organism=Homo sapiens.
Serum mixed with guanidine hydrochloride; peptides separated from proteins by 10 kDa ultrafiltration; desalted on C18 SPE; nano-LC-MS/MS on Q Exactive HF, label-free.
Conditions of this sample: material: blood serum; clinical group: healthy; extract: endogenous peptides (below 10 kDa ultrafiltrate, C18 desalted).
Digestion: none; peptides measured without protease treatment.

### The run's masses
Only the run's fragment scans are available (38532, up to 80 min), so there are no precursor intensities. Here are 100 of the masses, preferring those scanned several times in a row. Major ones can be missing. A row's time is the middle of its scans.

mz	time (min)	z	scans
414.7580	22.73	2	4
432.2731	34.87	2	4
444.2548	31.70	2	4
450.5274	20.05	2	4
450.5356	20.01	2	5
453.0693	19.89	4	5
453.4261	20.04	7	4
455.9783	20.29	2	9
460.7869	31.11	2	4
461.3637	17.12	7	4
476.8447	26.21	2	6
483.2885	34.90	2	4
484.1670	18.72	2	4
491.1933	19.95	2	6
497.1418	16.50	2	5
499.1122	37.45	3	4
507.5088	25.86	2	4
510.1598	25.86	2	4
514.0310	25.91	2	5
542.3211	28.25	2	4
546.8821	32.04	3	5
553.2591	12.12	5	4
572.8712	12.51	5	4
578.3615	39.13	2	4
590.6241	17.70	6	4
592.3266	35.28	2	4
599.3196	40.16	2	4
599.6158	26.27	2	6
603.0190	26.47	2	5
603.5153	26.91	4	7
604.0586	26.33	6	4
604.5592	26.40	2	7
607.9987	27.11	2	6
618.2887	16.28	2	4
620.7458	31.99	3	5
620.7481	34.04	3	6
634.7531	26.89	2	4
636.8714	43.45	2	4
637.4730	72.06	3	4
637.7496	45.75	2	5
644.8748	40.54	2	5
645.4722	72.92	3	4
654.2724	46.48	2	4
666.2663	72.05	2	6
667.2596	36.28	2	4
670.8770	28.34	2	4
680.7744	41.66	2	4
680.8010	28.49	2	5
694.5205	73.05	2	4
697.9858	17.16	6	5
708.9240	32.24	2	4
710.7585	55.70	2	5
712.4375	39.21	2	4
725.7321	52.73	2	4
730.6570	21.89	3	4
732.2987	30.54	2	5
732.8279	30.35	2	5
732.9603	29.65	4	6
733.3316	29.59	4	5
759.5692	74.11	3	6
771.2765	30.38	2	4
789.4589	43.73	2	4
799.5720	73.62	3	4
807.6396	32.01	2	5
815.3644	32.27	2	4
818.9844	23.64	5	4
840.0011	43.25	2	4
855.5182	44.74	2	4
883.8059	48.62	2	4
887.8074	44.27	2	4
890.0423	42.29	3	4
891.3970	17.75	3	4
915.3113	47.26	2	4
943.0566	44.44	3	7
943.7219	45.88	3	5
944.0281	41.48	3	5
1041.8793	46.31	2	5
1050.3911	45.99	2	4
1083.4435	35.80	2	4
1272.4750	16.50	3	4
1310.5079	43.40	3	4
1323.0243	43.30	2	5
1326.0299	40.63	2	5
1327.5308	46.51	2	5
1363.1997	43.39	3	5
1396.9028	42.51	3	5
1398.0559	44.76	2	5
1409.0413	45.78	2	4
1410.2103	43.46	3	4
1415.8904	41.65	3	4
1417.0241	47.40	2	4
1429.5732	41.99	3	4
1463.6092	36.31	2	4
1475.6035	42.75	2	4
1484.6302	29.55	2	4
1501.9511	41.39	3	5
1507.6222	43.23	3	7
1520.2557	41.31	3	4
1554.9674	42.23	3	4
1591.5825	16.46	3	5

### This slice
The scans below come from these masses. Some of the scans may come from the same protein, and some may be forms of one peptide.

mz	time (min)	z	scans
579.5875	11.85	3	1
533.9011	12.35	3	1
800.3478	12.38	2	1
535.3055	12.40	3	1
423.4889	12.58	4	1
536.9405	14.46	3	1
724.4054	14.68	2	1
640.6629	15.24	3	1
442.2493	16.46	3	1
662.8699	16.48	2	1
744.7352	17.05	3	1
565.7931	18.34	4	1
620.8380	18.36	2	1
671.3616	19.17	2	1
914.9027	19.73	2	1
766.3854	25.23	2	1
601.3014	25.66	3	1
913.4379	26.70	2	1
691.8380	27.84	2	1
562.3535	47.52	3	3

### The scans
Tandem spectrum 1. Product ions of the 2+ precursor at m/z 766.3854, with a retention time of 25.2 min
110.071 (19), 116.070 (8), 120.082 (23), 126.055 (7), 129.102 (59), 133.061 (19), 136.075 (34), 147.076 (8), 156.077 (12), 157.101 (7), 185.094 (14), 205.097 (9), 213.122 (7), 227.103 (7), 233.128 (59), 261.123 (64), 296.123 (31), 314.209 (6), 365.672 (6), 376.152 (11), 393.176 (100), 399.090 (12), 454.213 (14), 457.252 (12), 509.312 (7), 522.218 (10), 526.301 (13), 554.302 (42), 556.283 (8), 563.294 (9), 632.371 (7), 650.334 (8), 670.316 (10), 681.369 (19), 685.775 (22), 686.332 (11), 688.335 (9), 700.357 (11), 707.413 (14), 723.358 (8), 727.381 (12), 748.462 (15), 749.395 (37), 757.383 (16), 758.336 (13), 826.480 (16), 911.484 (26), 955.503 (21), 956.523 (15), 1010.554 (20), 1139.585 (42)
Annotation: 133.061: y1, 296.123: y2, 393.176: y3, 522.218: y4, 185.094: b2, 509.312: b5, 911.484: b9, 1010.554: b10, 1139.585: b11, 700.357: b13²⁺, 376.152: y3-NH3, 757.383: prec-H2O²⁺, 136.075: Y immonium
Suggested sequence: PSPKVSDTVVEPYN
Probability: 99%
Source protein: Tubulin beta-1 chain (TUBB1, Q9H4B7) (or a close relative)

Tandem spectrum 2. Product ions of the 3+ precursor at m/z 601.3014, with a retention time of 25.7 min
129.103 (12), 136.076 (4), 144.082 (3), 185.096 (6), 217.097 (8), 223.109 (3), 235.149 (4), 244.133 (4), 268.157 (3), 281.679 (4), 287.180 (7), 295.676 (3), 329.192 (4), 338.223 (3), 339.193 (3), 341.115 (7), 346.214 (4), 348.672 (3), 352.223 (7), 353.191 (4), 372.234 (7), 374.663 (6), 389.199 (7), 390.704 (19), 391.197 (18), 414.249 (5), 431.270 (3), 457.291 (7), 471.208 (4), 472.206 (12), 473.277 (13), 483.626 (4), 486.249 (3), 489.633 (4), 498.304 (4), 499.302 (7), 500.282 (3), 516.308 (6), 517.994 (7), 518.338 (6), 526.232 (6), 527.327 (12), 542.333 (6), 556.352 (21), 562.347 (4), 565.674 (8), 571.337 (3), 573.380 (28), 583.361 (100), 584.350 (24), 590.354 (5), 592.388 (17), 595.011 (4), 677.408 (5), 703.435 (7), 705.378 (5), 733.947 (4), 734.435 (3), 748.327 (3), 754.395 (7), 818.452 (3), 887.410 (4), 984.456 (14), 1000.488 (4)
Annotation: 887.410: y8, 984.456: y9, 705.378: b6, 353.191: b6²⁺, 818.452: b7, 389.199: y4-H2O, 185.096: a2
Suggested sequence: DPKNHILPPMDHSTIS
Probability: 60%
Close rivals: other (40%)
Source protein: Calponin-2 (CNN2, Q99439), if the peptide is right

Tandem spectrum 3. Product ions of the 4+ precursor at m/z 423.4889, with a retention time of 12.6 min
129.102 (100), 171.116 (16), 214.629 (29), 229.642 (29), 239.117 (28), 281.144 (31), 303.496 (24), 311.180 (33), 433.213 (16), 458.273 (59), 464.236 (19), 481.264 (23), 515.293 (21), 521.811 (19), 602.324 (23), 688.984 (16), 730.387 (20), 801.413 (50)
Annotation: 458.273: y4, 229.642: y4²⁺, 515.293: y5, 602.324: y6, 730.387: y7, 801.413: y8, 521.811: y10²⁺, 239.117: b2, 281.144: b5-NH3²⁺
Suggested sequence: THKNPALKAQSGPVRS
Probability: 90%
Source protein: Adenylyl cyclase-associated protein 1 (CAP1, Q01518)

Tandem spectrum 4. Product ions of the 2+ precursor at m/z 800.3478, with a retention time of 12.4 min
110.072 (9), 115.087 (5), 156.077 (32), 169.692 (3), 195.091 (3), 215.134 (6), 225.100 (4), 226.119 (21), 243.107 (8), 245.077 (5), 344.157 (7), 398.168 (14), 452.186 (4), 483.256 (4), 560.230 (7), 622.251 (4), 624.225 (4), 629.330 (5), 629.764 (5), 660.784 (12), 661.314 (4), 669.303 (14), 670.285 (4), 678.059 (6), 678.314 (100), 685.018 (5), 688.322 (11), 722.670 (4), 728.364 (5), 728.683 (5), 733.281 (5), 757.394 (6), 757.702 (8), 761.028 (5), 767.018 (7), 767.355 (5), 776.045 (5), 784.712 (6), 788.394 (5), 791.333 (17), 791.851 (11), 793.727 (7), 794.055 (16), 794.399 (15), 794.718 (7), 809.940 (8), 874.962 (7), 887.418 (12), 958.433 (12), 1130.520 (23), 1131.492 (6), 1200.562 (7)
Annotation: 156.077: y1, 243.107: y2, 344.157: y3, 560.230: y5, 688.322: y6, 887.418: y8, 1130.520: y11, 678.314: y13²⁺, 245.077: b2, 225.100: y2-H2O, 669.303: y13-H2O²⁺, 452.186: b4-H2O, 624.225: b6-H2O, 670.285: b13-H2O²⁺, 791.333: prec-H2O²⁺, 226.119: internal PQ, 398.168: internal DPQG, 110.072: H immonium
Suggested sequence: EDPQGDAAQKTDTSH
Probability: 99%
Source protein: Alpha-1-antitrypsin (SERPINA1, P01009)

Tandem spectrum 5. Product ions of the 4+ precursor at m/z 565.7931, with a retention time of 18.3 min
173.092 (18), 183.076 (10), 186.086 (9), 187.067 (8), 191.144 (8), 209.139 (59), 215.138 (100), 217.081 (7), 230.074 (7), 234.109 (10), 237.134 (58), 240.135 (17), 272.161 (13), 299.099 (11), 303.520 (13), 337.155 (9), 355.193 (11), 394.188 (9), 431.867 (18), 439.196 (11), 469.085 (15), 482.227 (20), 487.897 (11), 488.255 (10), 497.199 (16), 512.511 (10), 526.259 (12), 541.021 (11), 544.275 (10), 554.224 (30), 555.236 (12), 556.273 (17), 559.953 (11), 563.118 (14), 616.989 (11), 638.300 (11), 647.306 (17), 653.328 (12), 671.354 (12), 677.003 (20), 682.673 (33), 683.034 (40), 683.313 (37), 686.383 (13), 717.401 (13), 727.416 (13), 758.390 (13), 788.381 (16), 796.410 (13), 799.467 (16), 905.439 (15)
Annotation: 215.138: y2, 272.161: y3, 686.383: y7, 799.467: y8, 237.134: b2, 439.196: b4, 554.224: b5, 647.306: b11²⁺, 431.867: b11³⁺, 487.897: b13³⁺, 682.673: b19³⁺, 638.300: b11-H2O²⁺, 209.139: a2
Suggested sequence: HVSDDMKTHKNPALKAQSGPV
Probability: 90%
Source protein: Adenylyl cyclase-associated protein 1 (CAP1, Q01518)

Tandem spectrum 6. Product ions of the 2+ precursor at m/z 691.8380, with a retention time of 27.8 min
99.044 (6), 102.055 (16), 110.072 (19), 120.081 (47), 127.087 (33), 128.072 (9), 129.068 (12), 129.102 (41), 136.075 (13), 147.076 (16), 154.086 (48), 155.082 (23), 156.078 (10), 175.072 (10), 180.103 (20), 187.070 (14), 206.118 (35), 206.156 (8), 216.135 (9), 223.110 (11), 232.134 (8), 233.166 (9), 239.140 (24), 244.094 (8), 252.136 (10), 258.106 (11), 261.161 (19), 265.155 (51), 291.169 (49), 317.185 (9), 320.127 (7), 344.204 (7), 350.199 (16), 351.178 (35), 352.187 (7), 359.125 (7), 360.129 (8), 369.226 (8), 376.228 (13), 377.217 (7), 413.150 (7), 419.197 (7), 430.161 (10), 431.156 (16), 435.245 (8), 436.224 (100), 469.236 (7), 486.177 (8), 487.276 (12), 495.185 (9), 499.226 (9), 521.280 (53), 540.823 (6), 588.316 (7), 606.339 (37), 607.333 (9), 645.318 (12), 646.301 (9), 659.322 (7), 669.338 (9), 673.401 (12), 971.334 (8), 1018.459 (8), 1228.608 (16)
Annotation: 156.078: y1, 669.338: y6, 1018.459: y9, 1228.608: y11, 155.082: b2, 252.136: b3, 127.087: a2, 110.072: H immonium, 136.075: Y immonium
Suggested sequence: GPPLDAYSIQGQH
Probability: 90%
Source protein: Poly(rC)-binding protein 1 (PCBP1, Q15365)

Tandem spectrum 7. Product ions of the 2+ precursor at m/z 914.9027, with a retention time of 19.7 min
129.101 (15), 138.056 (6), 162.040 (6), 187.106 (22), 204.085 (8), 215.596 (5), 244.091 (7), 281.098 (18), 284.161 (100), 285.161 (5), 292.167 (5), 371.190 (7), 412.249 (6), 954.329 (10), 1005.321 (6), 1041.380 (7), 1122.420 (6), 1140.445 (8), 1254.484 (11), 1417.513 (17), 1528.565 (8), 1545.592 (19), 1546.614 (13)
Annotation: 187.106: y2, 284.161: y3, 412.249: y4, 954.329: b8, 1041.380: b9, 1140.445: b10, 1254.484: b11, 1122.420: b10-H2O, 244.091: internal EN, 292.167: internal YK
Suggested sequence: AENEEDEHSVNYKPPA
Probability: 90%
Source protein: Rho GDP-dissociation inhibitor 1 (ARHGDIA, P52565)

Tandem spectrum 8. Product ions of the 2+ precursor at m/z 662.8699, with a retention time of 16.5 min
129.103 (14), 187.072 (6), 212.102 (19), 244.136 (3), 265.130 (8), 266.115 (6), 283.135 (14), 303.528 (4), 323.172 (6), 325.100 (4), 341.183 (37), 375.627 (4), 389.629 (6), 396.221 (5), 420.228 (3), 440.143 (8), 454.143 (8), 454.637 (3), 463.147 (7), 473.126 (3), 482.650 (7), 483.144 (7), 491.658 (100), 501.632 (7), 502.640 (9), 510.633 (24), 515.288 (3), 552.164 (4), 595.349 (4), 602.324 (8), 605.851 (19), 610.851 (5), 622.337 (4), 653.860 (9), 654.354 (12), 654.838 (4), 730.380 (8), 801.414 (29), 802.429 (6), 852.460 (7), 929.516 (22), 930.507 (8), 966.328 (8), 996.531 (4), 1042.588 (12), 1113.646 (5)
Against scan 3, this peptide measures about 366.20 Da lighter. Recurring here: scan 3's y5, y6, y7 and y8.
Annotation: 515.288: y5, 602.324: y6, 730.380: y7, 801.414: y8, 929.516: y9, 1042.588: y10, 1113.646: y11, 605.851: y12²⁺, 212.102: b2, 283.135: b3, 396.221: b4, 595.349: b6, 244.136: y2-H2O, 265.130: b3-H2O, 266.115: b3-NH3, 653.860: prec-H2O²⁺, 654.354: prec-NH3²⁺
Suggested sequence: NPALKAQSGPVRS
Probability: 99%
Source protein: Adenylyl cyclase-associated protein 1 (CAP1, Q01518)

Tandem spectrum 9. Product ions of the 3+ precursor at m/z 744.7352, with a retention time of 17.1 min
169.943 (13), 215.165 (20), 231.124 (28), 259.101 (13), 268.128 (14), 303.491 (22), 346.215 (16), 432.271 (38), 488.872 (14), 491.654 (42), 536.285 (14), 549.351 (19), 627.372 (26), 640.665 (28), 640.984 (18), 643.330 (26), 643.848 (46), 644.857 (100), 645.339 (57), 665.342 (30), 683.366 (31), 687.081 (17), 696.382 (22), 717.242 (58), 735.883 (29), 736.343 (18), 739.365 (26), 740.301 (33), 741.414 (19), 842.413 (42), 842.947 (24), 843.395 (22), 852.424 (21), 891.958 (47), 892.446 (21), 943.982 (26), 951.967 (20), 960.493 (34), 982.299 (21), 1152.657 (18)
Annotation: 346.215: y3, 627.372: y6, 741.414: y7, 842.413: y15²⁺, 891.958: y16²⁺, 960.493: y17²⁺, 549.351: b5, 943.982: b17²⁺, 951.967: y17-NH3²⁺, 432.271: b4-H2O, 842.947: b15-H2O²⁺
Suggested sequence: ALKHVSDDMKTHKNPALKAQ
Probability: 90%
Source protein: Adenylyl cyclase-associated protein 1 (CAP1, Q01518)

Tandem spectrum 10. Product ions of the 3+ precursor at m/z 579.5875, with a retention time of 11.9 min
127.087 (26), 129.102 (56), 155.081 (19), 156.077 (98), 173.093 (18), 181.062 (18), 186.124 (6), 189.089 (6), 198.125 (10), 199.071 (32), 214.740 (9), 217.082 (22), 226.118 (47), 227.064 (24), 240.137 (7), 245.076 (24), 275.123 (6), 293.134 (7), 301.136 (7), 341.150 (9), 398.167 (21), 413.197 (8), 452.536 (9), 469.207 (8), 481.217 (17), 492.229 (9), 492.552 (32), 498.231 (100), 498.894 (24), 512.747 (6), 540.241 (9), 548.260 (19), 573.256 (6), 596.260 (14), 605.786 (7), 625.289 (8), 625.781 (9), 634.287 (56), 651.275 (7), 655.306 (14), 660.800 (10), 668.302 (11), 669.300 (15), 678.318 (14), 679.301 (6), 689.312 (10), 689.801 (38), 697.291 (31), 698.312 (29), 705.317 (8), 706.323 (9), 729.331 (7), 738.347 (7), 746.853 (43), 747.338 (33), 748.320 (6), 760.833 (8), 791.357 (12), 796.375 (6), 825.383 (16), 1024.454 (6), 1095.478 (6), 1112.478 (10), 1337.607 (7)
Compared with scan 4, this peptide measures about 137.06 Da heavier. Recurring here: scan 4's b2 and y1. Shifted by that mass, divided by the ion's charge: that scan's y3 to 481.217 (y4 here), y5 to 697.291 (y6 here), y6 to 825.383 (y7 here), y13²⁺ to 746.853 (y14²⁺ here).
Annotation: 156.077: y1, 293.134: y2, 481.217: y4, 697.291: y6, 825.383: y7, 413.197: y7²⁺, 512.747: y9²⁺, 548.260: y10²⁺, 605.786: y11²⁺, 634.287: y12²⁺, 698.312: y13²⁺, 746.853: y14²⁺, 498.231: y14³⁺, 245.076: b2, 679.301: b13²⁺, 791.357: b15²⁺, 275.123: y2-H2O, 625.289: y12-H2O²⁺, 625.781: y12-NH3²⁺, 689.312: y13-H2O²⁺, 689.801: y13-NH3²⁺, 227.064: b2-H2O, 217.082: a2, 189.089: internal TS, 198.125: internal PQ-CO, 226.118: internal PQ, 398.167: internal DPQG, 469.207: internal PQGDA, 540.241: internal PQGDAA
Suggested sequence: EDPQGDAAQKTDTSHH
Probability: 99%
Source protein: Alpha-1-antitrypsin (SERPINA1, P01009)

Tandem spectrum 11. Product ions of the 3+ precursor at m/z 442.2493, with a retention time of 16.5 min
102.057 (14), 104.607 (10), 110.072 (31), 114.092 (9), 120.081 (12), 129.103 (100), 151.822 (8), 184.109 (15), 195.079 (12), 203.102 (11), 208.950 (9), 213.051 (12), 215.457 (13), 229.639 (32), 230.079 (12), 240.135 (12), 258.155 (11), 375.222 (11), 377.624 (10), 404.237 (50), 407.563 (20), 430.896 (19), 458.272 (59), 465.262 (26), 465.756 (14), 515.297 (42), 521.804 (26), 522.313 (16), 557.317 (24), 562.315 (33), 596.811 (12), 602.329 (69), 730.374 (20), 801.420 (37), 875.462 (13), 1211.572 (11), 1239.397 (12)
The same neutral mass as scan 8, in a different charge state and at about the same time. Recurring here: that scan's y5, y6, y7 and y8.
Annotation: 458.272: y4, 229.639: y4²⁺, 515.297: y5, 258.155: y5²⁺, 602.329: y6, 730.374: y7, 801.420: y8, 465.262: y9²⁺, 521.804: y10²⁺, 557.317: y11²⁺, 404.237: y12³⁺, 195.079: b2-NH3, 184.109: a2
Suggested sequence: NPALKAQSGPVRS
Probability: 99%
Source protein: Adenylyl cyclase-associated protein 1 (CAP1, Q01518)

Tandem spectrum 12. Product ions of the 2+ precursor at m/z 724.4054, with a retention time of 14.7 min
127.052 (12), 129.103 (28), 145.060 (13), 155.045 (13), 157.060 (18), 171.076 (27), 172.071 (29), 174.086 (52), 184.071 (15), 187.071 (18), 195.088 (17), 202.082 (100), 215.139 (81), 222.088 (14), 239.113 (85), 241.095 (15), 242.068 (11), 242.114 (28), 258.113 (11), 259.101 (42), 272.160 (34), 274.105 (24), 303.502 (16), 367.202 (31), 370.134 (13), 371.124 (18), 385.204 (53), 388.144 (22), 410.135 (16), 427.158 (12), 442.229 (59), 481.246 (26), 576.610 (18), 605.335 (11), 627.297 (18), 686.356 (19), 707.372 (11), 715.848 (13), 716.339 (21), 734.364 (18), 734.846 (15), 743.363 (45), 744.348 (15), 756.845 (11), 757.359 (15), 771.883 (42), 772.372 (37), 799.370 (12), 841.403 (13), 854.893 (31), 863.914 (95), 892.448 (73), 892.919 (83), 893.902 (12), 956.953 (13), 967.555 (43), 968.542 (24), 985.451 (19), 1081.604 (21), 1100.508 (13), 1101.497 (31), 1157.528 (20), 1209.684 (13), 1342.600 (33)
Against scan 3, this peptide measures about 243.13 Da lighter. Recurring here: that scan's b2. Moved by the same mass: scan 3's y4 to 215.139 (y2 here), y5 to 272.160 (y3 here).
Annotation: 215.139: y2, 272.160: y3, 967.555: y10, 1081.604: y11, 1209.684: y12, 239.113: b2, 367.202: b3, 481.246: b4
Suggested sequence: THKNPALKAQSGPV
Probability: 90%
Source protein: Adenylyl cyclase-associated protein 1 (CAP1, Q01518)

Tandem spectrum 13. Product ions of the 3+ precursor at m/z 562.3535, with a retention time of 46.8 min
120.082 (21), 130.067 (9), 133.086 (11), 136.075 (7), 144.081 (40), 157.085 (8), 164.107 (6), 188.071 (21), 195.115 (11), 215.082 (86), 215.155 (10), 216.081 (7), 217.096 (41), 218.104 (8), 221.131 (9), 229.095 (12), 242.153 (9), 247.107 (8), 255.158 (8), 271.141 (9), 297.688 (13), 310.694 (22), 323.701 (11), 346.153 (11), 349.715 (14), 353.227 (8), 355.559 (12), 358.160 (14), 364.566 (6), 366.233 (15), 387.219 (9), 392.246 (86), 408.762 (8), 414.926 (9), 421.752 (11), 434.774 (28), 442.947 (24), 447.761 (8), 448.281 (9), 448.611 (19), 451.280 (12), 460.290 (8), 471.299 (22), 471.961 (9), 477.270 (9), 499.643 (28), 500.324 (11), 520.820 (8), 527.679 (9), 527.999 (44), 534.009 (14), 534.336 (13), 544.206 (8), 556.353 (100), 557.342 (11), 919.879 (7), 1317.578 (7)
Annotation: nothing assigned
Suggested sequence: none found

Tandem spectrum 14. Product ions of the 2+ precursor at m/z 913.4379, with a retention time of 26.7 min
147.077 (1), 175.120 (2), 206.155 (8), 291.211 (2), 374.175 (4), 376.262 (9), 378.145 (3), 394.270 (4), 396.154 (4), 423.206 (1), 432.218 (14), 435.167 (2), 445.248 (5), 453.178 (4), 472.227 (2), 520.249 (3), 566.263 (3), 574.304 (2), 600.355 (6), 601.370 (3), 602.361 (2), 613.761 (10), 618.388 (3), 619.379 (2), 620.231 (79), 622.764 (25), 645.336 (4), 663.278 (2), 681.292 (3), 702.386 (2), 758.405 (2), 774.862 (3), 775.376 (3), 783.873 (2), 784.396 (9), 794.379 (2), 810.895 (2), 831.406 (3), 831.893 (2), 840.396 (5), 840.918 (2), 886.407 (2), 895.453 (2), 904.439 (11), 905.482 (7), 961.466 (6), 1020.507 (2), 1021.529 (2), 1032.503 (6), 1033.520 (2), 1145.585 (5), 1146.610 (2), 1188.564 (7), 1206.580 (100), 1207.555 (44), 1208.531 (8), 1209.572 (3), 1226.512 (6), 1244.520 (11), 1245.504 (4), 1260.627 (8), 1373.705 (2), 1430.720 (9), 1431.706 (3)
Annotation: 147.077: y1, 702.386: y7, 904.439: y9, 961.466: y10, 1032.503: y11, 1145.585: y12, 1260.627: y13, 1373.705: y14, 1430.720: y15, 784.396: y16²⁺, 396.154: b3, 453.178: b4, 566.263: b5, 681.292: b6, 794.379: b7, 783.873: b16²⁺, 840.396: b17²⁺, 472.227: y10-H2O²⁺, 775.376: y16-H2O²⁺, 378.145: b3-H2O, 435.167: b4-H2O, 663.278: b6-H2O, 774.862: b16-H2O²⁺, 831.406: b17-H2O²⁺, 831.893: b17-NH3²⁺
Suggested sequence: EEHGIDLAGSDRGASALQ
Probability: 99%
Source protein: Tubulin beta-1 chain (TUBB1, Q9H4B7)

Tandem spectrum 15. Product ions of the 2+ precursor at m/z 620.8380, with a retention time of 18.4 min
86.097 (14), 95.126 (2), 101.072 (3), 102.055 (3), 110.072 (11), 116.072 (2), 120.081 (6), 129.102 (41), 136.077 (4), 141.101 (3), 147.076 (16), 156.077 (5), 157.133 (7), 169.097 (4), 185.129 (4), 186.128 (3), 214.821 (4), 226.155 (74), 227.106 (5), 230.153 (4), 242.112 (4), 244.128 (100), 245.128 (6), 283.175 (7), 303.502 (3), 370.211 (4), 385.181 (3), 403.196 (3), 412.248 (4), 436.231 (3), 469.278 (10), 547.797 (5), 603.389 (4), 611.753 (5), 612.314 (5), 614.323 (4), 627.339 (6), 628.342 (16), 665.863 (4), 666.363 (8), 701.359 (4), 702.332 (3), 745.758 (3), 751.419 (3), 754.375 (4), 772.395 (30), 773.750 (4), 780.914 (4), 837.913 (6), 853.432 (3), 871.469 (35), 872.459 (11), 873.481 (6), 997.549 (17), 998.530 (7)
Annotation: 147.076: y1, 244.128: y2, 469.278: y4, 627.339: y6, 871.469: y8, 436.231: y8²⁺, 242.112: b3, 370.211: b4, 614.323: b6, 701.359: b7, 772.395: b8, 997.549: b10, 547.797: b11²⁺, 227.106: y2-NH3, 754.375: b8-H2O, 612.314: prec-NH3²⁺, 141.101: internal AP-CO, 169.097: internal AP, 226.155: internal PK, 245.128: internal PF, 283.175: internal GPK, 403.196: internal PFSA, 628.342: internal PKPFSA, 120.081: F immonium
Suggested sequence: SGPKPFSAPKPQ
Probability: 99%
Source protein: Adenylyl cyclase-associated protein 1 (CAP1, Q01518)

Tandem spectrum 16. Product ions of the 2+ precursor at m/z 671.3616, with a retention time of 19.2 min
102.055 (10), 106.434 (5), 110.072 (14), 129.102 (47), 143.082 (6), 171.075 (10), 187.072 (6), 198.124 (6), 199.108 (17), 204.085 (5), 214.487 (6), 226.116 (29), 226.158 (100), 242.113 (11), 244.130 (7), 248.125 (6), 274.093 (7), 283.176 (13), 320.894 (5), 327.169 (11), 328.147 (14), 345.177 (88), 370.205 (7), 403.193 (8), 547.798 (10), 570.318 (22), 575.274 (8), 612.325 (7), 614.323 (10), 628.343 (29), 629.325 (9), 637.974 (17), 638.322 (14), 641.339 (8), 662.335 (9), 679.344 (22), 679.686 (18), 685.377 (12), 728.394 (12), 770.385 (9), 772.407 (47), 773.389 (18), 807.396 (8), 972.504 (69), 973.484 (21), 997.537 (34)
Against scan 15, this peptide measures about 101.05 Da heavier. Shared peaks include that scan's b3, b4, b6, b8, b10 and b11²⁺. Shifted by that mass: that scan's y1 to 248.125 (y2 here), y2 to 345.177 (y3 here), y4 to 570.318 (y5 here), y6 to 728.394 (y7 here), y8 to 972.504 (y9 here).
Annotation: 248.125: y2, 345.177: y3, 570.318: y5, 728.394: y7, 972.504: y9, 242.113: b3, 370.205: b4, 614.323: b6, 772.407: b8, 997.537: b10, 547.798: b11²⁺, 102.055: y1-H2O, 327.169: y3-H2O, 328.147: y3-NH3, 198.124: internal PQ-CO, 226.116: internal PQ, 283.176: internal GPK, 403.193: internal PFSA, 628.343: internal PKPFSA
Suggested sequence: SGPKPFSAPKPQT
Probability: 99%
Source protein: Adenylyl cyclase-associated protein 1 (CAP1, Q01518)

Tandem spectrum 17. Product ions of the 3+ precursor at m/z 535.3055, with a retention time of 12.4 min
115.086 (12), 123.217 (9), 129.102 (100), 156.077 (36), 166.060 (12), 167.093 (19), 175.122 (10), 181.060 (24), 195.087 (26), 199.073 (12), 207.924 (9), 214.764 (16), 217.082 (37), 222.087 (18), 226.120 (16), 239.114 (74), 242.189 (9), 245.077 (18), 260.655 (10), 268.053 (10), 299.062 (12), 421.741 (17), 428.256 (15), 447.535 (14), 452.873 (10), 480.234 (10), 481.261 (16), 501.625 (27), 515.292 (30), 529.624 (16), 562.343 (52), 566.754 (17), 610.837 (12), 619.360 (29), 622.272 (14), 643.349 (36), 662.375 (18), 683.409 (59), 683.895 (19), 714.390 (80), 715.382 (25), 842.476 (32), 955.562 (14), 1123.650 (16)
Relative to scan 3, this peptide measures about 87.03 Da lighter. Recurring here: that scan's b2. Moved by the same mass: that scan's y5 to 428.256 (y4 here), y6 to 515.292 (y5 here), y7 to 643.349 (y6 here), y8 to 714.390 (y7 here).
Annotation: 175.122: y1, 428.256: y4, 515.292: y5, 643.349: y6, 714.390: y7, 842.476: y8, 421.741: y8²⁺, 955.562: y9, 1123.650: y11, 562.343: y11²⁺, 619.360: y12²⁺, 683.409: y13²⁺, 501.625: y14³⁺, 239.114: b2, 481.261: b4, 610.837: y12-NH3²⁺, 529.624: prec-NH3³⁺
Suggested sequence: THKNPALKAQSGPVR
Probability: 99%
Source protein: Adenylyl cyclase-associated protein 1 (CAP1, Q01518)

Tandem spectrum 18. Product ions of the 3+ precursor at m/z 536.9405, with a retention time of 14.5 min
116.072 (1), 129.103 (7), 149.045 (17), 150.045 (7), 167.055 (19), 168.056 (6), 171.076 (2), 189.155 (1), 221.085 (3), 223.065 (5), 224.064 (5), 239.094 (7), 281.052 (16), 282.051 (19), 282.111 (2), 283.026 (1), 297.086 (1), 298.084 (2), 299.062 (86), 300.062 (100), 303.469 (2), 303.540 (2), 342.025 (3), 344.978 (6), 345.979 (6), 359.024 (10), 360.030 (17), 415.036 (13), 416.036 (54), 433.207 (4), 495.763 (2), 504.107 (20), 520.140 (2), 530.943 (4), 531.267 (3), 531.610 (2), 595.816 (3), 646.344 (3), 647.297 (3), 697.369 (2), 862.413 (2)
Annotation: 433.207: y3, 647.297: y5, 862.413: y7, 495.763: y8²⁺, 595.816: y10²⁺, 646.344: y11²⁺, 530.943: prec-H2O³⁺, 531.267: prec-NH3³⁺
Suggested sequence: ESTTTVKSKVDERE
Probability: 90%
Source protein: Erbin (ERBIN, Q96RT1)

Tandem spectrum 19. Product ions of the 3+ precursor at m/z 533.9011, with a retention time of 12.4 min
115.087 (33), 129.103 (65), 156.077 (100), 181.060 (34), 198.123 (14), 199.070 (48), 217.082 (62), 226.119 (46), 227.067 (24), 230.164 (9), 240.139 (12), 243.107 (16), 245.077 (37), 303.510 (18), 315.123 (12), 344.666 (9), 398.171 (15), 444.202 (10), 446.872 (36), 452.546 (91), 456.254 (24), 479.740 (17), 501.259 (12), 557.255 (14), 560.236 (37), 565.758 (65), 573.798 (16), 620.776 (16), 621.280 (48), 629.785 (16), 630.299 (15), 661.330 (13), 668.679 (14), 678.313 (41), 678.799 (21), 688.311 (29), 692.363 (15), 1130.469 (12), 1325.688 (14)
The same neutral mass as scan 4, at another charge and at about the same time. Shared peaks include that scan's b2, y1, y2, y5 and y13²⁺.
Annotation: 156.077: y1, 243.107: y2, 560.236: y5, 344.666: y6²⁺, 479.740: y9²⁺, 565.758: y11²⁺, 629.785: y12²⁺, 678.313: y13²⁺, 452.546: y13³⁺, 245.077: b2, 620.776: y12-H2O²⁺, 621.280: y12-NH3²⁺, 227.067: b2-H2O, 217.082: a2, 198.123: internal PQ-CO, 226.119: internal PQ, 398.171: internal DPQG
Suggested sequence: EDPQGDAAQKTDTSH
Probability: 99%
Source protein: Alpha-1-antitrypsin (SERPINA1, P01009)

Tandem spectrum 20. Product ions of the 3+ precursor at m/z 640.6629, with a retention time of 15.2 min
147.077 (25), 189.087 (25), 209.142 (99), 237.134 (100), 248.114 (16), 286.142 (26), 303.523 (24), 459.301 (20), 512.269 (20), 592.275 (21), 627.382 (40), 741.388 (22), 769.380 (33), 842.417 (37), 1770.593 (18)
Compared with scan 9, the neutral mass is about 312.22 Da lighter. The peaks in common include scan 9's y6 and y15²⁺. Shifted by that mass: scan 9's b5 to 237.134 (b2 here).
Annotation: 147.077: y1, 459.301: y4, 627.382: y6, 741.388: y13²⁺, 842.417: y15²⁺, 237.134: b2, 209.142: a2
Suggested sequence: HVSDDMKTHKNPALKAQ
Probability: 90%
Source protein: Adenylyl cyclase-associated protein 1 (CAP1, Q01518)

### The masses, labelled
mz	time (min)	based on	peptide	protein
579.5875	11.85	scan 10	EDPQGDAAQKTDTSHH	SERPINA1
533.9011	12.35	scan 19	EDPQGDAAQKTDTSH	SERPINA1
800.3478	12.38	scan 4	EDPQGDAAQKTDTSH	SERPINA1
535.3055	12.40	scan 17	THKNPALKAQSGPVR	CAP1
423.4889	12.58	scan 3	THKNPALKAQSGPVRS	CAP1
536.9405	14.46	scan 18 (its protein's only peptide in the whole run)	ESTTTVKSKVDERE	ERBIN (rests on one peptide)
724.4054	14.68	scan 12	THKNPALKAQSGPV	CAP1
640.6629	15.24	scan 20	HVSDDMKTHKNPALKAQ	CAP1
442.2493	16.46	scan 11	NPALKAQSGPVRS	CAP1
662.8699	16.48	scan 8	NPALKAQSGPVRS	CAP1
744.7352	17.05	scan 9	ALKHVSDDMKTHKNPALKAQ	CAP1
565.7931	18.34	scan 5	HVSDDMKTHKNPALKAQSGPV	CAP1
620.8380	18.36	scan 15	SGPKPFSAPKPQ	CAP1
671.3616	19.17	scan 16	SGPKPFSAPKPQT	CAP1
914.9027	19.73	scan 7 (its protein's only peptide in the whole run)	AENEEDEHSVNYKPPA	ARHGDIA (rests on one peptide)
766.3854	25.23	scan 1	PSPKVSDTVVEPYN	TUBB1 (or a close relative)
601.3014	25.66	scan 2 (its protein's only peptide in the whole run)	DPKNHILPPMDHSTIS (uncertain)	CNN2, if the peptide is right (rests on one peptide)
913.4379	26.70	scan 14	EEHGIDLAGSDRGASALQ	TUBB1
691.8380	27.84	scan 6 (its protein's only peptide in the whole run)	GPPLDAYSIQGQH	PCBP1 (rests on one peptide)
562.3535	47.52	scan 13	unlabelled	-

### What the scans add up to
- Scans 1 and 14: 2 peptides of Tubulin beta-1 chain (TUBB1, Q9H4B7). These scans cover residues 26-43 and 171-184 of its 451 residues. 1 of the peptides could also come from a close relative.
- Scans 3, 5, 8, 9, 11, 12, 15, 16, 17 and 20: 9 peptides of Adenylyl cyclase-associated protein 1 (CAP1, Q01518). These scans cover residues 270-307 of its 475 residues.
- Scans 4, 10 and 19: 2 peptides of Alpha-1-antitrypsin (SERPINA1, P01009). These scans cover residues 25-40 of its 418 residues.